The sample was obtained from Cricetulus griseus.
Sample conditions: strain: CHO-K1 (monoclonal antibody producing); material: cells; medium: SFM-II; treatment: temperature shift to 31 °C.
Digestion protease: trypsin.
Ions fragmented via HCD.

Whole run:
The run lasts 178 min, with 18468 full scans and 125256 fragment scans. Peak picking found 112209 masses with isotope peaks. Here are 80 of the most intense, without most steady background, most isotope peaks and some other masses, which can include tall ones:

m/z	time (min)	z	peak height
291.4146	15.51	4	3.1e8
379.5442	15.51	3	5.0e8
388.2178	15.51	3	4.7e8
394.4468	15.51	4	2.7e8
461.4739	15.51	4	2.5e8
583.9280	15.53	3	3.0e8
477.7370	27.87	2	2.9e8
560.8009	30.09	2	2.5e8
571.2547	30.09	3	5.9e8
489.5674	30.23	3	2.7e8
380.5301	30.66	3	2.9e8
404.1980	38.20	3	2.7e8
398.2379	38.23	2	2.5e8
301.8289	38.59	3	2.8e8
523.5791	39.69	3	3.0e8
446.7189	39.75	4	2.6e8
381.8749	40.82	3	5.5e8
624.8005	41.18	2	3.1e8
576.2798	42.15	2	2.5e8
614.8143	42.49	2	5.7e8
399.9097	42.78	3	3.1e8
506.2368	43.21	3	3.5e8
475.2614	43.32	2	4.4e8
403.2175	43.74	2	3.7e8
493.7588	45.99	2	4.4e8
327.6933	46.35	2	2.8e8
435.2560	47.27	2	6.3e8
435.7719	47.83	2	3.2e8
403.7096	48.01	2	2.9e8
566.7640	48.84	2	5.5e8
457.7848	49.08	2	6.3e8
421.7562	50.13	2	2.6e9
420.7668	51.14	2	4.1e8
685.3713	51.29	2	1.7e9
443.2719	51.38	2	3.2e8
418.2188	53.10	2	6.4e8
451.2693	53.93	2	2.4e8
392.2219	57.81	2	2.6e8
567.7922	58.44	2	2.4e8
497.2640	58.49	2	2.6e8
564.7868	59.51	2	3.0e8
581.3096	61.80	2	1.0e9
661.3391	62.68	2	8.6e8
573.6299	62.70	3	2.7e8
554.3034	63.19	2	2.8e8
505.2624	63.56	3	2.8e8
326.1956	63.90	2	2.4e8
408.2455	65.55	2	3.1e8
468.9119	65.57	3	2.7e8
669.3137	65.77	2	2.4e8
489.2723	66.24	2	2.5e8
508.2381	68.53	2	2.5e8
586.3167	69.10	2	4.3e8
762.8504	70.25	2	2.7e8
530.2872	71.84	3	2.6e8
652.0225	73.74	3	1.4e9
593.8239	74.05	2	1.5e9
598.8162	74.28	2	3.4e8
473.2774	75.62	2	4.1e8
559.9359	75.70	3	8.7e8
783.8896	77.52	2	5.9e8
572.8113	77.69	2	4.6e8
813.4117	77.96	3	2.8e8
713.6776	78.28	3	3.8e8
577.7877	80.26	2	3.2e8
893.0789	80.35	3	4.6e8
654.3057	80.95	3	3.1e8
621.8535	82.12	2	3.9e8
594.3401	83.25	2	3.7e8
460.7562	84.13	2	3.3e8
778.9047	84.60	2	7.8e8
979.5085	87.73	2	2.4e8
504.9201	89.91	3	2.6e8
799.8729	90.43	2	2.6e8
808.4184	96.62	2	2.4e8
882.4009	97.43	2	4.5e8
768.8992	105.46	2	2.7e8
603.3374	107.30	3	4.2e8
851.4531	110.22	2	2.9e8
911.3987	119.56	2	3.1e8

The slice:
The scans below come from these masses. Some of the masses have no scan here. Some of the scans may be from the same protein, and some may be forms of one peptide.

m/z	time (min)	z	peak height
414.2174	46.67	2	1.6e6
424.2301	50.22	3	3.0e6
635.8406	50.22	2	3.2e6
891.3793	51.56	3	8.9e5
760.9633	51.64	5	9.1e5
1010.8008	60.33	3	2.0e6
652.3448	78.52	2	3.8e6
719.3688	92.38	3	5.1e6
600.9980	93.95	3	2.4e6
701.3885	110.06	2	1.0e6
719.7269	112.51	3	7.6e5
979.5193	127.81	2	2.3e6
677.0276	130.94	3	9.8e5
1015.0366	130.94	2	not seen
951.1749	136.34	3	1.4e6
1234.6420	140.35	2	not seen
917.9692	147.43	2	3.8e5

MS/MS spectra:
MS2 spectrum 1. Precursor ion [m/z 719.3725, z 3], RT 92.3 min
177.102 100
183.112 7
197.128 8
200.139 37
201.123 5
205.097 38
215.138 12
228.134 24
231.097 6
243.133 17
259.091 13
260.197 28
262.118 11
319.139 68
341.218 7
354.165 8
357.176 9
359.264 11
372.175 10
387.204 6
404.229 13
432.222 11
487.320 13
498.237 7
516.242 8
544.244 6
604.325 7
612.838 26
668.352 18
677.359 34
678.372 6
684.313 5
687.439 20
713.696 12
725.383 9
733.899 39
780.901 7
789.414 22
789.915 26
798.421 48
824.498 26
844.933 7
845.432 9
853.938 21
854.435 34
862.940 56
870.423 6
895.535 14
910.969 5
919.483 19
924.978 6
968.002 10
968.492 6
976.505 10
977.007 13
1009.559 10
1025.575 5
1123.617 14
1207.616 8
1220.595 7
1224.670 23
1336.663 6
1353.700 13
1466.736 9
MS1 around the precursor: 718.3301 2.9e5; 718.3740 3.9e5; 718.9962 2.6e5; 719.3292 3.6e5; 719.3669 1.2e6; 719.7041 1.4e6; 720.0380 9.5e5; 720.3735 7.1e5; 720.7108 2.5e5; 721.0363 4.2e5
Matched peaks: [(177.102, "a2"), (183.112, "internal SI-H2O"), (200.139, "internal NL-CO"), (201.123, "internal SI"), (205.097, "b2"), (215.138, "internal LE-CO"), (228.134, "internal NL"), (231.097, "internal ET"), (243.133, "internal LE"), (259.091, "internal EE"), (260.197, "y2"), (262.118, "internal FN"), (319.139, "b3"), (341.218, "internal IQV"), (354.165, "internal LEE-H2O"), (357.176, "internal NLE"), (359.264, "y3"), (372.175, "internal LEE"), (404.229, "a4"), (432.222, "b4"), (487.320, "y4"), (544.244, "b5-NH3"), (604.325, "y11-NH3++"), (612.838, "y11++"), (668.352, "y12-H2O++"), (677.359, "y12++"), (687.439, "y6"), (713.696, "precursor-NH3+++"), (725.383, "y13-NH3++"), (733.899, "y13++"), (789.414, "y14-H2O++"), (789.915, "y14-NH3++"), (798.421, "y14++"), (824.498, "y7"), (853.938, "y15-H2O++"), (854.435, "y15-NH3++"), (862.940, "y15++"), (895.535, "y8"), (910.969, "y16-NH3++"), (919.483, "y16++"), (968.002, "y17-NH3++"), (976.505, "y17++"), (977.007, "y17++ isotope"), (1123.617, "y10"), (1224.670, "y11"), (1353.700, "y12")]
Call: GFNLEELETNNAHSIQVLK (0.99)
Protein: Guanine nucleotide-binding protein-like 3 (Gnl3, A0A9J7F2E1)

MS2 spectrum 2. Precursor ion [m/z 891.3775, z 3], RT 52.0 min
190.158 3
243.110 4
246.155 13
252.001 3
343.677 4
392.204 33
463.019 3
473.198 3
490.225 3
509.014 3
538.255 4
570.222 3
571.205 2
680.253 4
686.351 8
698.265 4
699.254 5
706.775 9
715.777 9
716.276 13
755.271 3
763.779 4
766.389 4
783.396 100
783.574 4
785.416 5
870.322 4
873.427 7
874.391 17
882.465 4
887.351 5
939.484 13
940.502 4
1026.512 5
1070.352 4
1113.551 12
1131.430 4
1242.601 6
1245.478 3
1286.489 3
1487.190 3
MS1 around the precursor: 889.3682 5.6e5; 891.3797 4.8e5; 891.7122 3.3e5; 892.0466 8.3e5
Matched peaks: [(243.110, "b2"), (246.155, "y2"), (343.677, "y6++"), (392.204, "y7++"), (473.198, "b4"), (490.225, "y4"), (570.222, "b5-H2O"), (571.205, "b5-NH3"), (686.351, "y6"), (698.265, "b6-H2O"), (699.254, "b6-NH3"), (716.276, "b6"), (783.396, "y7"), (870.322, "b8-NH3"), (882.465, "y8"), (887.351, "b8"), (939.484, "y9"), (1026.512, "y10"), (1113.551, "y11"), (1131.430, "b10"), (1242.601, "y12"), (1245.478, "b11")]
Call: QNTEDQGNDENNAESSGVPPVEDAR (0.99)
Protein: Guanine nucleotide-binding protein-like 3 (Gnl3, A0A9J7F2E1)

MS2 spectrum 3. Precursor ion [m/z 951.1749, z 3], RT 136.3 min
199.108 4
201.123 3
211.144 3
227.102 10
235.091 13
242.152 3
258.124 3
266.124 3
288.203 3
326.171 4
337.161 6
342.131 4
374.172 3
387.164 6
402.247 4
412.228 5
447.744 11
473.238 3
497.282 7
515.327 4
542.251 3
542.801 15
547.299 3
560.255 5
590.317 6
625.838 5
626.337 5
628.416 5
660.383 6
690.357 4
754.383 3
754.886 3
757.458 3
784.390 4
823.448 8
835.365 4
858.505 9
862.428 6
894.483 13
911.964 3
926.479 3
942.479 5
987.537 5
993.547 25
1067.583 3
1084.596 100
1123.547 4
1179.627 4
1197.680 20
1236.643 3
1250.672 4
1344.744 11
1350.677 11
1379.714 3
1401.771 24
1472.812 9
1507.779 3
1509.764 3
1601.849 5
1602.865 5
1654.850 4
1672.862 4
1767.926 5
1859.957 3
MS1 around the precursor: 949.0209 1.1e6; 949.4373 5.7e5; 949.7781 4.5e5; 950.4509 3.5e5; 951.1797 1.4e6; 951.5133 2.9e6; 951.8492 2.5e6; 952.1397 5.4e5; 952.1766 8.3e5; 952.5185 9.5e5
Matched peaks: [(199.108, "internal PE-CO"), (211.144, "internal PI"), (227.102, "internal PE"), (258.124, "internal WA"), (266.124, "b3"), (288.203, "y2"), (337.161, "b4"), (387.164, "internal WAE"), (402.247, "y3"), (412.228, "b8++"), (447.744, "b9++"), (497.282, "b10++"), (515.327, "y4"), (542.801, "y9++"), (547.299, "b6"), (590.317, "b11++"), (625.838, "b12++"), (626.337, "b12++ isotope"), (628.416, "y5"), (660.383, "b7"), (690.357, "b13++"), (754.383, "b15++"), (754.886, "b15++ isotope"), (757.458, "y6"), (823.448, "b8"), (858.505, "y7"), (894.483, "b9"), (987.537, "y8"), (993.547, "b10"), (1067.583, "y9-NH3"), (1084.596, "y9"), (1179.627, "b11"), (1197.680, "y10"), (1250.672, "b12"), (1344.744, "y11"), (1379.714, "b13"), (1401.771, "y12"), (1472.812, "y13"), (1507.779, "b15"), (1601.849, "y14"), (1602.865, "y14 isotope"), (1654.850, "b16"), (1672.862, "y15"), (1767.926, "b17")]
Call: GHAAPILYAVWAEAGFLPETELLNLR (0.99)
Protein: Transketolase (Tkt, G3GUU5)

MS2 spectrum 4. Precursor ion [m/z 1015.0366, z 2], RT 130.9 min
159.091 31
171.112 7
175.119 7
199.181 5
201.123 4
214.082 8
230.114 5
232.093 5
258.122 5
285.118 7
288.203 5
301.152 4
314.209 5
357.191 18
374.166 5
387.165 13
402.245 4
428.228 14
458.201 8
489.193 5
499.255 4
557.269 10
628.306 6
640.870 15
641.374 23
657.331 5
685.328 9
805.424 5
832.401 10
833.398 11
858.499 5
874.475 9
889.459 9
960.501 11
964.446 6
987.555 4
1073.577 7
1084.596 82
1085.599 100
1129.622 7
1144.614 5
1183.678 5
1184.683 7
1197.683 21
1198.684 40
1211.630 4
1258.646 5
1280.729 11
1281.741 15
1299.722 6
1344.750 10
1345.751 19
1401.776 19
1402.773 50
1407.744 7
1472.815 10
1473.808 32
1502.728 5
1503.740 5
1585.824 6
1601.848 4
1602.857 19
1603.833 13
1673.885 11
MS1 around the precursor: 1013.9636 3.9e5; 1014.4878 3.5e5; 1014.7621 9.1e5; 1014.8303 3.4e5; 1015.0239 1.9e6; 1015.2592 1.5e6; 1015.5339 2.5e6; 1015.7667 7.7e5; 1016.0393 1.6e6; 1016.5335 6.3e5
Relative to scan 3, the neutral mass is about 822.44 Da lighter. Shared peaks include that scan's y7, y8, y9, y10, y11, y12, y13 and y14. Moved by the same mass: that scan's b11 to 357.191 (b3 here), b12 to 428.228 (b4 here), b13 to 557.269 (b5 here), b15 to 685.328 (b7 here), b16 to 832.401 (b8 here).
Matched peaks: [(159.091, "W immonium"), (171.112, "b2"), (175.119, "y1"), (288.203, "y2"), (357.191, "b3"), (387.165, "internal WAE"), (402.245, "y3"), (428.228, "b4"), (458.201, "internal WAEA"), (557.269, "b5"), (628.306, "b6"), (657.331, "a7"), (685.328, "b7"), (832.401, "b8"), (858.499, "y7"), (987.555, "y8"), (1084.596, "y9"), (1085.599, "y9 isotope"), (1197.683, "y10"), (1344.750, "y11"), (1401.776, "y12"), (1472.815, "y13"), (1601.848, "y14")]
Call: AVWAEAGFLPETELLNLR (0.99)
Protein: Transketolase (Tkt, G3GUU5)

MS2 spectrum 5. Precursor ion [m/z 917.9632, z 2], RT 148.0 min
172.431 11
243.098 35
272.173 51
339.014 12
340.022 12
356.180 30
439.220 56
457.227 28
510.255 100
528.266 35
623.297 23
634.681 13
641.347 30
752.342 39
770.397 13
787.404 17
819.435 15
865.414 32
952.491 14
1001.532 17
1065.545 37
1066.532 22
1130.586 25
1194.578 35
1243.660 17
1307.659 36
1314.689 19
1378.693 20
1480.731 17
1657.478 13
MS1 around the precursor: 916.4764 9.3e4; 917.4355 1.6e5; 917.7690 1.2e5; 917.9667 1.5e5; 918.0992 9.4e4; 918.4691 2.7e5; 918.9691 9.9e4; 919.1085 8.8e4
Matched peaks: [(243.098, "b2"), (272.173, "y2"), (356.180, "b3"), (439.220, "b4-H2O"), (457.227, "b4"), (510.255, "b5-H2O"), (528.266, "b5"), (623.297, "y5"), (641.347, "b6"), (752.342, "y6"), (770.397, "b7"), (865.414, "y7"), (952.491, "b9-H2O"), (1065.545, "y9"), (1130.586, "y10-CH4SO"), (1194.578, "y10"), (1243.660, "y11-CH4SO"), (1307.659, "y11"), (1378.693, "y12")]
Call: [+42.0106]-AELTALESLIEM[+15.9949]GFPR (0.99)
Protein: UBX domain-containing protein 1 (LOC113830638, A0A061IF88)

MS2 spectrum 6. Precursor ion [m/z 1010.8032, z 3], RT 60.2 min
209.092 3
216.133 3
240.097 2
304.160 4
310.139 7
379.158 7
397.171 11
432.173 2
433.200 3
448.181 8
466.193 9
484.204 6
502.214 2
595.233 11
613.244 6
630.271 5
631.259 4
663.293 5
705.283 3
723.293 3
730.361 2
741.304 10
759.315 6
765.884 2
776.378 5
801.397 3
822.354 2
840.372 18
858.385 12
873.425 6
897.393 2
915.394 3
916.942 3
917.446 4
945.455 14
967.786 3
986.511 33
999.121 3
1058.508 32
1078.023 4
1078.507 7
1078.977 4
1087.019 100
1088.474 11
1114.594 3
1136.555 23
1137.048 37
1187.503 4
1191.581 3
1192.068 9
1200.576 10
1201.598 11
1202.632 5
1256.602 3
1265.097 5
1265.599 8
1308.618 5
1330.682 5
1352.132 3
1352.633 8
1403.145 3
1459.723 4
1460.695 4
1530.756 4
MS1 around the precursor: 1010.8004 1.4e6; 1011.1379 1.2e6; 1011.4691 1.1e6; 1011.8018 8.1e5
Matched peaks: [(209.092, "b2-H2O"), (216.133, "internal SK"), (304.160, "y2"), (310.139, "b3-H2O"), (397.171, "b4-H2O"), (432.173, "internal SSEQ"), (433.200, "y3"), (484.204, "b5-H2O"), (502.214, "b5"), (613.244, "b6-H2O"), (630.271, "internal PTSSEQ"), (631.259, "b6"), (663.293, "y5"), (730.361, "y12++"), (741.304, "b7-H2O"), (759.315, "b7"), (765.884, "y13++"), (776.378, "y6"), (801.397, "y14++"), (840.372, "b8-H2O"), (858.385, "b8"), (873.425, "y16++"), (897.393, "b9-H2O"), (915.394, "b9"), (916.942, "y17++"), (917.446, "y17++ isotope"), (945.455, "y18++"), (967.786, "y28+++"), (986.511, "y8"), (1058.508, "y20++"), (1078.023, "y21-H2O++"), (1078.507, "y21-NH3++"), (1087.019, "y21++"), (1114.594, "y9"), (1136.555, "y22++"), (1137.048, "y22++ isotope"), (1191.581, "y23-H2O++"), (1192.068, "y23-NH3++"), (1200.576, "y23++"), (1256.602, "y24-NH3++"), (1265.097, "y24++"), (1265.599, "y24++ isotope"), (1308.618, "y25++"), (1330.682, "y11"), (1352.132, "y26++"), (1352.633, "y26++ isotope"), (1459.723, "y12"), (1530.756, "y13")]
Call: EPTSSEQVGPEGSGSAAEESKPILTEEER (0.99)
Protein: UBX domain-containing protein 1 (LOC113830638, A0A061IF88)

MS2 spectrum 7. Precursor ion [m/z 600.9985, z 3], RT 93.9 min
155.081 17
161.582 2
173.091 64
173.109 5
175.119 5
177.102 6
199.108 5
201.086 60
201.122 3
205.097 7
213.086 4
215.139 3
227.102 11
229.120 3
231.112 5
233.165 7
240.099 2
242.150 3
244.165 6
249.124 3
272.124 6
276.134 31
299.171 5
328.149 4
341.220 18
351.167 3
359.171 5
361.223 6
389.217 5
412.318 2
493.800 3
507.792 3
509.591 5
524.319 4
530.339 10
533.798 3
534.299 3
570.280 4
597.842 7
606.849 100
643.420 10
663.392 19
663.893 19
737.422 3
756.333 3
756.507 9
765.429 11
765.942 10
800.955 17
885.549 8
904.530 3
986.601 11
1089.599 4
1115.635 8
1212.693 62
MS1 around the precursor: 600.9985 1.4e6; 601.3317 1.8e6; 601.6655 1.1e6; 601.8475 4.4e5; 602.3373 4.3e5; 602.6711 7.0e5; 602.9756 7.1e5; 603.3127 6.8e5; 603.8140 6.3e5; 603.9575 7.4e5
Matched peaks: [(173.091, "a2"), (177.102, "internal GF-CO"), (199.108, "internal PE-CO"), (201.086, "b2"), (205.097, "internal GF"), (227.102, "internal PE"), (272.124, "b3"), (276.134, "internal AGF"), (328.149, "internal PET"), (341.220, "internal LLN"), (389.217, "internal AGFL"), (493.800, "y8++"), (530.339, "y4"), (597.842, "y10-H2O++"), (606.849, "y10++"), (643.420, "y5"), (663.392, "y11++"), (663.893, "y11++ isotope"), (756.507, "y6"), (765.429, "y13++"), (800.955, "y14++"), (885.549, "y7"), (986.601, "y8"), (1115.635, "y9"), (1212.693, "y10")]
Call: AEAGFLPETELLNLRK (0.99)
Protein: Transketolase (Tkt, G3GUU5)

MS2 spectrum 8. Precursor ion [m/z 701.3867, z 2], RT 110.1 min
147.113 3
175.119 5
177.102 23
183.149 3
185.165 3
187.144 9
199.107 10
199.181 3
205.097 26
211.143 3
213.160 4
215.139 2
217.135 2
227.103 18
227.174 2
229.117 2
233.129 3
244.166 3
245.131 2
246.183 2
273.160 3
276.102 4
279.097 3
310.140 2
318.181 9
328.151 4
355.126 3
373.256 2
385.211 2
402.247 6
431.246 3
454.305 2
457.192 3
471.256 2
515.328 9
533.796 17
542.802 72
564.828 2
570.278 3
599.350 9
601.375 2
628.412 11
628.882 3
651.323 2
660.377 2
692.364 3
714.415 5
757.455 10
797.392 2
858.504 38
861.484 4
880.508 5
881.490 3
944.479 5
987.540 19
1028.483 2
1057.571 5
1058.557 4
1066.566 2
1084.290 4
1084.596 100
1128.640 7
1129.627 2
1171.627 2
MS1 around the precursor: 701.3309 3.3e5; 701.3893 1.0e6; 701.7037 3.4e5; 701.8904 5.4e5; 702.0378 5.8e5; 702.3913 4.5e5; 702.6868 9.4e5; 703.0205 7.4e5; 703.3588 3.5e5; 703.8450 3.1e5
Relative to scan 4, the neutral mass is about 627.30 Da lighter. The peaks in common include that scan's y1, y3, y7, y8 and y9. Shifted by that mass: that scan's b8 to 205.097 (b2 here).
Matched peaks: [(175.119, "y1"), (177.102, "a2"), (183.149, "internal LP-CO"), (199.107, "internal PE-CO"), (199.181, "internal LL-CO"), (205.097, "b2"), (211.143, "internal LP"), (227.103, "internal PE"), (227.174, "internal LL"), (310.140, "internal PET-H2O"), (318.181, "b3"), (328.151, "internal PET"), (402.247, "y3"), (457.192, "internal PETE"), (515.328, "y4"), (533.796, "y9-H2O++"), (542.802, "y9++"), (570.278, "internal PETEL"), (599.350, "y10++"), (628.412, "y5"), (757.455, "y6"), (858.504, "y7"), (987.540, "y8"), (1084.596, "y9")]
Call: GFLPETELLNLR (0.99)
Protein: Transketolase (Tkt, G3GUU5)

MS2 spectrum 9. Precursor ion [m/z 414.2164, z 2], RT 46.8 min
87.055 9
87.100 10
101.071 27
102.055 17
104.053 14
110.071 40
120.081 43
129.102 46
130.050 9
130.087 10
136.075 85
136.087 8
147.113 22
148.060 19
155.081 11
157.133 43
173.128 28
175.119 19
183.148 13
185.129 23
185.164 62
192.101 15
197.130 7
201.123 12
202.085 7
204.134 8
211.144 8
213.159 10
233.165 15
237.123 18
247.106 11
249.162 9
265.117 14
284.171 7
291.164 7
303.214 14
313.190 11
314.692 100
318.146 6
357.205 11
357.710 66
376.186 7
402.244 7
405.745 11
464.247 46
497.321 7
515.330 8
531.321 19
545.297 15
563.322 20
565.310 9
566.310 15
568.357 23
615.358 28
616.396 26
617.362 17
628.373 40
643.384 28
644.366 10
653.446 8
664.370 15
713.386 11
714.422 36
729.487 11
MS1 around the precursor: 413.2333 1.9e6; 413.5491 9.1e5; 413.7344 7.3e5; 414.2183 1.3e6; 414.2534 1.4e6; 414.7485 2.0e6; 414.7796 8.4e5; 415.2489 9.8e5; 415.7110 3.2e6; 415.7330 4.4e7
Matched peaks: [(129.102, "y1-H2O"), (130.087, "y1-NH3"), (136.075, "Y immonium"), (147.113, "y1"), (237.123, "a2"), (247.106, "b2-H2O"), (265.117, "b2"), (464.247, "y4"), (563.322, "y5"), (664.370, "y6")]
Call: YTVPGYK (0.98)
Protein: Guanine nucleotide-binding protein-like 3 (Gnl3, A0A9J7F2E1)

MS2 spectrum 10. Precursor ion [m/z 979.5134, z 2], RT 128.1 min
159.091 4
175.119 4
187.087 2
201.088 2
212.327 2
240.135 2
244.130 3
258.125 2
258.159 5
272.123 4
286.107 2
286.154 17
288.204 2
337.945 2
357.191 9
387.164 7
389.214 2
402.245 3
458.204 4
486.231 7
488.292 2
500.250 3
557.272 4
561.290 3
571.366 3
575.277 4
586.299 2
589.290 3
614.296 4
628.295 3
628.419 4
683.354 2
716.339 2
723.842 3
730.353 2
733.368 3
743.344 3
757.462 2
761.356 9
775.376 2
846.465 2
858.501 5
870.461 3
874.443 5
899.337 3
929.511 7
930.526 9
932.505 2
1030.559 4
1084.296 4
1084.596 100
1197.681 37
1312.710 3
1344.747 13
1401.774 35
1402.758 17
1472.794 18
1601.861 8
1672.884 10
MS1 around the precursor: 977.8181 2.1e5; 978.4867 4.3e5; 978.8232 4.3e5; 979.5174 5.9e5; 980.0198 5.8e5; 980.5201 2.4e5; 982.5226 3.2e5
Against scan 4, the neutral mass is about 71.05 Da lighter. Recurring here: scan 4's y3, y7, y9, y10, y11, y12, y13 and y14. Moved by the same mass: scan 4's b4 to 357.191 (b3 here), b5 to 486.231 (b4 here), b6 to 557.272 (b5 here), b7 to 614.296 (b6 here), b8 to 761.356 (b7 here).
Matched peaks: [(159.091, "W immonium"), (175.119, "y1"), (201.088, "internal AE"), (258.125, "internal WA"), (258.159, "a2"), (272.123, "internal AEA"), (286.154, "b2"), (288.204, "y2"), (357.191, "b3"), (387.164, "internal WAE"), (402.245, "y3"), (458.204, "internal WAEA"), (486.231, "b4"), (557.272, "b5"), (586.299, "a6"), (614.296, "b6"), (628.419, "y5"), (733.368, "a7"), (743.344, "b7-H2O"), (757.462, "y6"), (761.356, "b7"), (858.501, "y7"), (874.443, "b8"), (1084.596, "y9"), (1197.681, "y10"), (1344.747, "y11"), (1401.774, "y12"), (1472.794, "y13"), (1601.861, "y14"), (1672.884, "y15")]
Call: VWAEAGFLPETELLNLR (0.99)
Protein: Transketolase (Tkt, G3GUU5)

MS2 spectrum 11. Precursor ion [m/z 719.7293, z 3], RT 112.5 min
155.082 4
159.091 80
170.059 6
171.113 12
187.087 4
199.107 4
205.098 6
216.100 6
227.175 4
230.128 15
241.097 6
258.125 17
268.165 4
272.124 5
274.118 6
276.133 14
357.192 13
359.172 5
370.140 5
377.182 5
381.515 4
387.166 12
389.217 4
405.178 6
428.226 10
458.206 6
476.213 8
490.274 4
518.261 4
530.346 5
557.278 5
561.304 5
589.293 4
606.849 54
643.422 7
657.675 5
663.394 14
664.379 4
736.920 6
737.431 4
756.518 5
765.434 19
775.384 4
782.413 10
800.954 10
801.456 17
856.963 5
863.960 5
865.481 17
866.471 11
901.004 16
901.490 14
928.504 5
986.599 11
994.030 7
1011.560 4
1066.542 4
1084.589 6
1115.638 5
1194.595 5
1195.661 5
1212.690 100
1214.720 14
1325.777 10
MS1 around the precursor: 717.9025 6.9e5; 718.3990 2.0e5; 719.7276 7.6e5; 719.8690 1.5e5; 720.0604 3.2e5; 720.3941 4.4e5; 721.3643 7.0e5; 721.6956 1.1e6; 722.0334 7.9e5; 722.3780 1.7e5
Compared with scan 4, this peptide measures about 128.11 Da heavier. Recurring here: that scan's b2, b3, b4 and b5. Moved by the same mass: scan 4's y3 to 530.346 (y4 here), y7 to 986.599 (y8 here), y8 to 1115.638 (y9 here), y9 to 1212.690 (y10 here), y10 to 1325.777 (y11 here).
Matched peaks: [(159.091, "W immonium"), (171.113, "b2"), (205.098, "internal GF"), (227.175, "internal LL"), (230.128, "internal WA-CO"), (258.125, "internal WA"), (272.124, "internal AEA"), (276.133, "internal AGF"), (357.192, "b3"), (387.166, "internal WAE"), (389.217, "internal AGFL"), (405.178, "internal EAGF"), (428.226, "b4"), (458.206, "internal WAEA"), (530.346, "y4"), (557.278, "b5"), (606.849, "y10++"), (643.422, "y5"), (663.394, "y11++"), (736.920, "y12++"), (756.518, "y6"), (765.434, "y13++"), (800.954, "y14++"), (801.456, "y14++ isotope"), (856.963, "y15-NH3++"), (865.481, "y15++"), (901.004, "y16++"), (986.599, "y8"), (994.030, "y17++"), (1115.638, "y9"), (1195.661, "y10-NH3"), (1212.690, "y10"), (1325.777, "y11")]
Call: AVWAEAGFLPETELLNLRK (0.99)
Protein: Transketolase (Tkt, G3GUU5)

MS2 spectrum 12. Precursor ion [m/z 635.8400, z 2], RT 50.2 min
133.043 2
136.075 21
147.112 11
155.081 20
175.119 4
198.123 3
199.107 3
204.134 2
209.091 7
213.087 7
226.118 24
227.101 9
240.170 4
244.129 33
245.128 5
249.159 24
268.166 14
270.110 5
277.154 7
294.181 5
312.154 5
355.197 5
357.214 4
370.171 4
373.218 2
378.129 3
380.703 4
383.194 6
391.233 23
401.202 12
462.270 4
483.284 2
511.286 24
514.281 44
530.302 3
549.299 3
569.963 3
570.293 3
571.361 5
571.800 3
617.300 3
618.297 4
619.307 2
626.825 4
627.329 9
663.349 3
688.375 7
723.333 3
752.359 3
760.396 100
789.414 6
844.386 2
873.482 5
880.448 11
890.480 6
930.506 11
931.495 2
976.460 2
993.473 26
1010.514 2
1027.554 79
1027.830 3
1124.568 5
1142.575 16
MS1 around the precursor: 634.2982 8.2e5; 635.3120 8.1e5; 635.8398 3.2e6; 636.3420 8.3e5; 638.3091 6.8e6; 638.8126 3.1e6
Matched peaks: [(147.112, "y1"), (155.081, "internal PG"), (213.087, "internal DP"), (226.118, "b2-H2O"), (227.101, "b2-NH3"), (244.129, "b2"), (245.128, "internal PF"), (268.166, "internal PGI"), (270.110, "internal DPG"), (277.154, "y2-NH3"), (294.181, "y2"), (370.171, "internal PNSA"), (380.703, "y7++"), (383.194, "internal DPGI"), (391.233, "y3"), (462.270, "y4"), (511.286, "b5"), (514.281, "y10++"), (549.299, "y5"), (571.800, "y11++"), (627.329, "precursor-NH3++"), (663.349, "y6"), (760.396, "y7"), (873.482, "y8"), (880.448, "b9"), (930.506, "y9"), (1027.554, "y10"), (1124.568, "b11"), (1142.575, "y11")]
Call: KDPGIPNSAPFK (0.99)
Protein: Guanine nucleotide-binding protein-like 3 (Gnl3, A0A9J7F2E1)

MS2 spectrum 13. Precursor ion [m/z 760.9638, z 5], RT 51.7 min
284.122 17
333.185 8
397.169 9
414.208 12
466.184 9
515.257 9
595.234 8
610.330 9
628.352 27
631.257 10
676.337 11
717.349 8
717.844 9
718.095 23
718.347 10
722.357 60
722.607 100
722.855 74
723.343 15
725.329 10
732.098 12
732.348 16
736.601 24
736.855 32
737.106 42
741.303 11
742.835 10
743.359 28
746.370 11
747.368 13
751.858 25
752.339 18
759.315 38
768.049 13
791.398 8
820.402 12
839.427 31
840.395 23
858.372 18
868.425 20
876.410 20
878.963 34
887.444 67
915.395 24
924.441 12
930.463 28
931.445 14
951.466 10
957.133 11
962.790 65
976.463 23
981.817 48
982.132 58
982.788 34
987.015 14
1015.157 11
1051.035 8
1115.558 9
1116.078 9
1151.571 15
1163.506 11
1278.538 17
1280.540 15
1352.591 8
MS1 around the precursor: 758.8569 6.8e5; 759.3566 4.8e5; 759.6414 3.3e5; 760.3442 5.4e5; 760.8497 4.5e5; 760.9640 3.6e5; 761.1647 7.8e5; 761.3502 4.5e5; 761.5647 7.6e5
Relative to scan 6, this peptide measures about 770.39 Da heavier. Shared peaks include that scan's b6, b7, b8 and b9. Moved by the same mass, divided by the ion's charge: that scan's y12++ to 1115.558 (y18++ here).
Matched peaks: [(284.122, "internal GPE"), (397.169, "b4-H2O"), (414.208, "internal ERQ"), (631.257, "b6"), (717.349, "y11++"), (717.844, "y11++ isotope"), (718.347, "y11++ 2nd isotope"), (741.303, "b7-H2O"), (759.315, "b7"), (791.398, "y20+++"), (820.402, "y21+++"), (839.427, "y22+++"), (858.372, "b8"), (868.425, "y23+++"), (878.963, "y14++"), (887.444, "y24+++"), (915.395, "b9"), (930.463, "y25+++"), (962.790, "y26+++"), (981.817, "y27+++"), (1051.035, "y17++"), (1115.558, "y18++")]
Call: EPTSSEQVGPEGSGSAAEESKPILTEEERQEQTKR (0.90)
Protein: UBX domain-containing protein 1 (LOC113830638, A0A061IF88)

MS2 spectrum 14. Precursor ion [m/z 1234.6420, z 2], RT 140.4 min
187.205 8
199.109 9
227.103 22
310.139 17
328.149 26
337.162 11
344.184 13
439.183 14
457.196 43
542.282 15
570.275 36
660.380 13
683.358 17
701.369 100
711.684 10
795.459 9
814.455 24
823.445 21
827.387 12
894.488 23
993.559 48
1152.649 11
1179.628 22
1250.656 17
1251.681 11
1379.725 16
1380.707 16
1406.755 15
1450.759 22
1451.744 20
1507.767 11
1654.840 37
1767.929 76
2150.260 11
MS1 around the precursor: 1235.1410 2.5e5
Relative to scan 3, the neutral mass is about 383.23 Da lighter. The peaks in common include scan 3's b9, b10, b11, b12, b13, b15, b16 and b17. Moved by the same mass: scan 3's y9 to 701.369 (y6 here), y10 to 814.455 (y7 here).
Matched peaks: [(199.109, "internal PE-CO"), (227.103, "internal PE"), (310.139, "internal PET-H2O"), (328.149, "internal PET"), (337.162, "b4"), (344.184, "internal TEL"), (457.196, "internal PETE"), (570.275, "internal PETEL"), (660.380, "b7"), (683.358, "y6-H2O"), (701.369, "y6"), (814.455, "y7"), (823.445, "b8"), (894.488, "b9"), (993.559, "b10"), (1179.628, "b11"), (1250.656, "b12"), (1379.725, "b13"), (1450.759, "b14"), (1507.767, "b15"), (1654.840, "b16"), (1767.929, "b17")]
Call: GHAAPILYAVWAEAGFLPETELL (0.99)
Protein: Transketolase (Tkt, G3GUU5)

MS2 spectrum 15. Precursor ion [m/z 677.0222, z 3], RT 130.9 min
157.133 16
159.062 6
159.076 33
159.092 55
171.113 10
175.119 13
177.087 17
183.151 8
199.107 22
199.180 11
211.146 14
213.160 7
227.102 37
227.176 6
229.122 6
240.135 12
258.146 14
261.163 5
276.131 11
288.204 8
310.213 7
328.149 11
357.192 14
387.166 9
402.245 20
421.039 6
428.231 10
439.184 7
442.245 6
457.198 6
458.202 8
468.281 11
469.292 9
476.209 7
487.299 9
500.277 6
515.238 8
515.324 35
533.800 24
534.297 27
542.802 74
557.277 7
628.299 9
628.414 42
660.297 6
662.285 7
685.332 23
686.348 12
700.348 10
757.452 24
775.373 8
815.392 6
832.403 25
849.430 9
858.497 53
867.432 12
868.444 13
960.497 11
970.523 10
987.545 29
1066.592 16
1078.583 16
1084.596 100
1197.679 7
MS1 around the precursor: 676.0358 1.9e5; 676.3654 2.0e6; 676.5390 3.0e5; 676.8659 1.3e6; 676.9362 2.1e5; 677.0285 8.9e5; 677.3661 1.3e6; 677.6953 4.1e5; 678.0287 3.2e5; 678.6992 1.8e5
Same neutral mass as scan 4, in a different charge state and at about the same time. The peaks in common include scan 4's b8, y1, y2, y3, y7, y8, y9 and y10.
Matched peaks: [(159.092, "W immonium"), (171.113, "b2"), (175.119, "y1"), (183.151, "internal LP-CO"), (199.107, "internal PE-CO"), (199.180, "internal LL-CO"), (211.146, "internal LP"), (227.102, "internal PE"), (227.176, "internal LL"), (288.204, "y2"), (328.149, "internal PET"), (357.192, "b3"), (387.166, "internal WAE"), (402.245, "y3"), (428.231, "b4"), (458.202, "internal WAEA"), (515.324, "y4"), (533.800, "y9-H2O++"), (534.297, "y9-NH3++"), (542.802, "y9++"), (557.277, "b5"), (628.299, "b6"), (628.414, "y5"), (685.332, "b7"), (757.452, "y6"), (832.403, "b8"), (858.497, "y7"), (970.523, "y8-NH3"), (987.545, "y8"), (1066.592, "y9-H2O"), (1084.596, "y9"), (1197.679, "y10")]
Call: AVWAEAGFLPETELLNLR (0.90)
Protein: Transketolase (Tkt, G3GUU5)

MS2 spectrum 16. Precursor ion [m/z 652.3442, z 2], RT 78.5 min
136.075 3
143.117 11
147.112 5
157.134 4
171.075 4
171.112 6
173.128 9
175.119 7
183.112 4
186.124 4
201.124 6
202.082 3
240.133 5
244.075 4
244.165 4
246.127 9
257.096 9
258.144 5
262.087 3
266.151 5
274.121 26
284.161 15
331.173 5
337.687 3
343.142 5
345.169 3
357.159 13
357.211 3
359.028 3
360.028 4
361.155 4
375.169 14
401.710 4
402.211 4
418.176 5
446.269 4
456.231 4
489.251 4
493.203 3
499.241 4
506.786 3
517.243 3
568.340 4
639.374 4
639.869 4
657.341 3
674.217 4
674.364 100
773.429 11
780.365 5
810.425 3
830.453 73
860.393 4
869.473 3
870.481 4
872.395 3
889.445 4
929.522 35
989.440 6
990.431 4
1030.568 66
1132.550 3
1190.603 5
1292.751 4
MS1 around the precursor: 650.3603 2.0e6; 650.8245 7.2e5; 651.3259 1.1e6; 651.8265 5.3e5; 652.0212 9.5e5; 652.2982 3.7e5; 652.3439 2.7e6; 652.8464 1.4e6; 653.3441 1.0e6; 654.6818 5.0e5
Matched peaks: [(143.117, "internal GL-CO"), (171.112, "internal GL"), (173.128, "internal TV-CO"), (175.119, "y1"), (183.112, "internal TV-H2O"), (201.124, "internal TV"), (240.133, "internal TVG-H2O"), (244.075, "internal C[+57.0215]T-H2O"), (246.127, "a2"), (258.144, "internal TVG"), (262.087, "internal C[+57.0215]T"), (274.121, "b2"), (337.687, "y6++"), (343.142, "internal C[+57.0215]TV-H2O"), (357.159, "b3-H2O"), (357.211, "internal TVGV"), (361.155, "internal C[+57.0215]TV"), (375.169, "b3"), (418.176, "internal C[+57.0215]TVG"), (446.269, "y4"), (456.231, "b4-H2O"), (506.786, "y10-H2O++"), (657.341, "y6-NH3"), (674.364, "y6"), (773.429, "y7"), (830.453, "y8"), (929.522, "y9"), (1030.568, "y10"), (1190.603, "y11")]
Call: IC[+57.0215]TVGVPMGLTR (0.99)
Protein: Guanine nucleotide-binding protein-like 3 (Gnl3, A0A9J7F2E1)

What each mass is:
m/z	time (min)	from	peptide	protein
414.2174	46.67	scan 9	YTVPGYK	Gnl3
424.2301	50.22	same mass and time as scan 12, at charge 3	KDPGIPNSAPFK	Gnl3
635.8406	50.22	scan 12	KDPGIPNSAPFK	Gnl3
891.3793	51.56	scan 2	QNTEDQGNDENNAESSGVPPVEDAR	Gnl3
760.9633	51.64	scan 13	EPTSSEQVGPEGSGSAAEESKPILTEEERQEQTKR	UBX domain-containing protein 1 (A0A061IF88)
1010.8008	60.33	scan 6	EPTSSEQVGPEGSGSAAEESKPILTEEER	UBX domain-containing protein 1 (A0A061IF88)
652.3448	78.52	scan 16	IC[+57.0215]TVGVPMGLTR	Gnl3
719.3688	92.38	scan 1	GFNLEELETNNAHSIQVLK	Gnl3
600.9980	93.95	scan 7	AEAGFLPETELLNLRK	Tkt
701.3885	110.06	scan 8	GFLPETELLNLR	Tkt
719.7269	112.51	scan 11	AVWAEAGFLPETELLNLRK	Tkt
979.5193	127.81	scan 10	VWAEAGFLPETELLNLR	Tkt
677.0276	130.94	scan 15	AVWAEAGFLPETELLNLR	Tkt
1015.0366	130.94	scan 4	AVWAEAGFLPETELLNLR	Tkt
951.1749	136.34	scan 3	GHAAPILYAVWAEAGFLPETELLNLR	Tkt
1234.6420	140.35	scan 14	GHAAPILYAVWAEAGFLPETELL	Tkt
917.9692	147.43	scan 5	[+42.0106]-AELTALESLIEM[+15.9949]GFPR	UBX domain-containing protein 1 (A0A061IF88)

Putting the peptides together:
- Scans 1, 2, 9, 12 and 16: 5 peptides of Guanine nucleotide-binding protein-like 3 (Gnl3, A0A9J7F2E1). These scans cover residues 46-57, 274-285, 354-360, 426-444 and 481-505 of its 541 residues.
- Scans 3, 4, 7, 8, 10, 11, 14 and 15: 7 peptides of Transketolase (Tkt, G3GUU5). These scans cover residues 76-102 of its 623 residues.
- Scans 5, 6 and 13: 3 peptides of UBX domain-containing protein 1 (LOC113830638, A0A061IF88). These scans cover residues 2-17 and 63-97 of its 297 residues.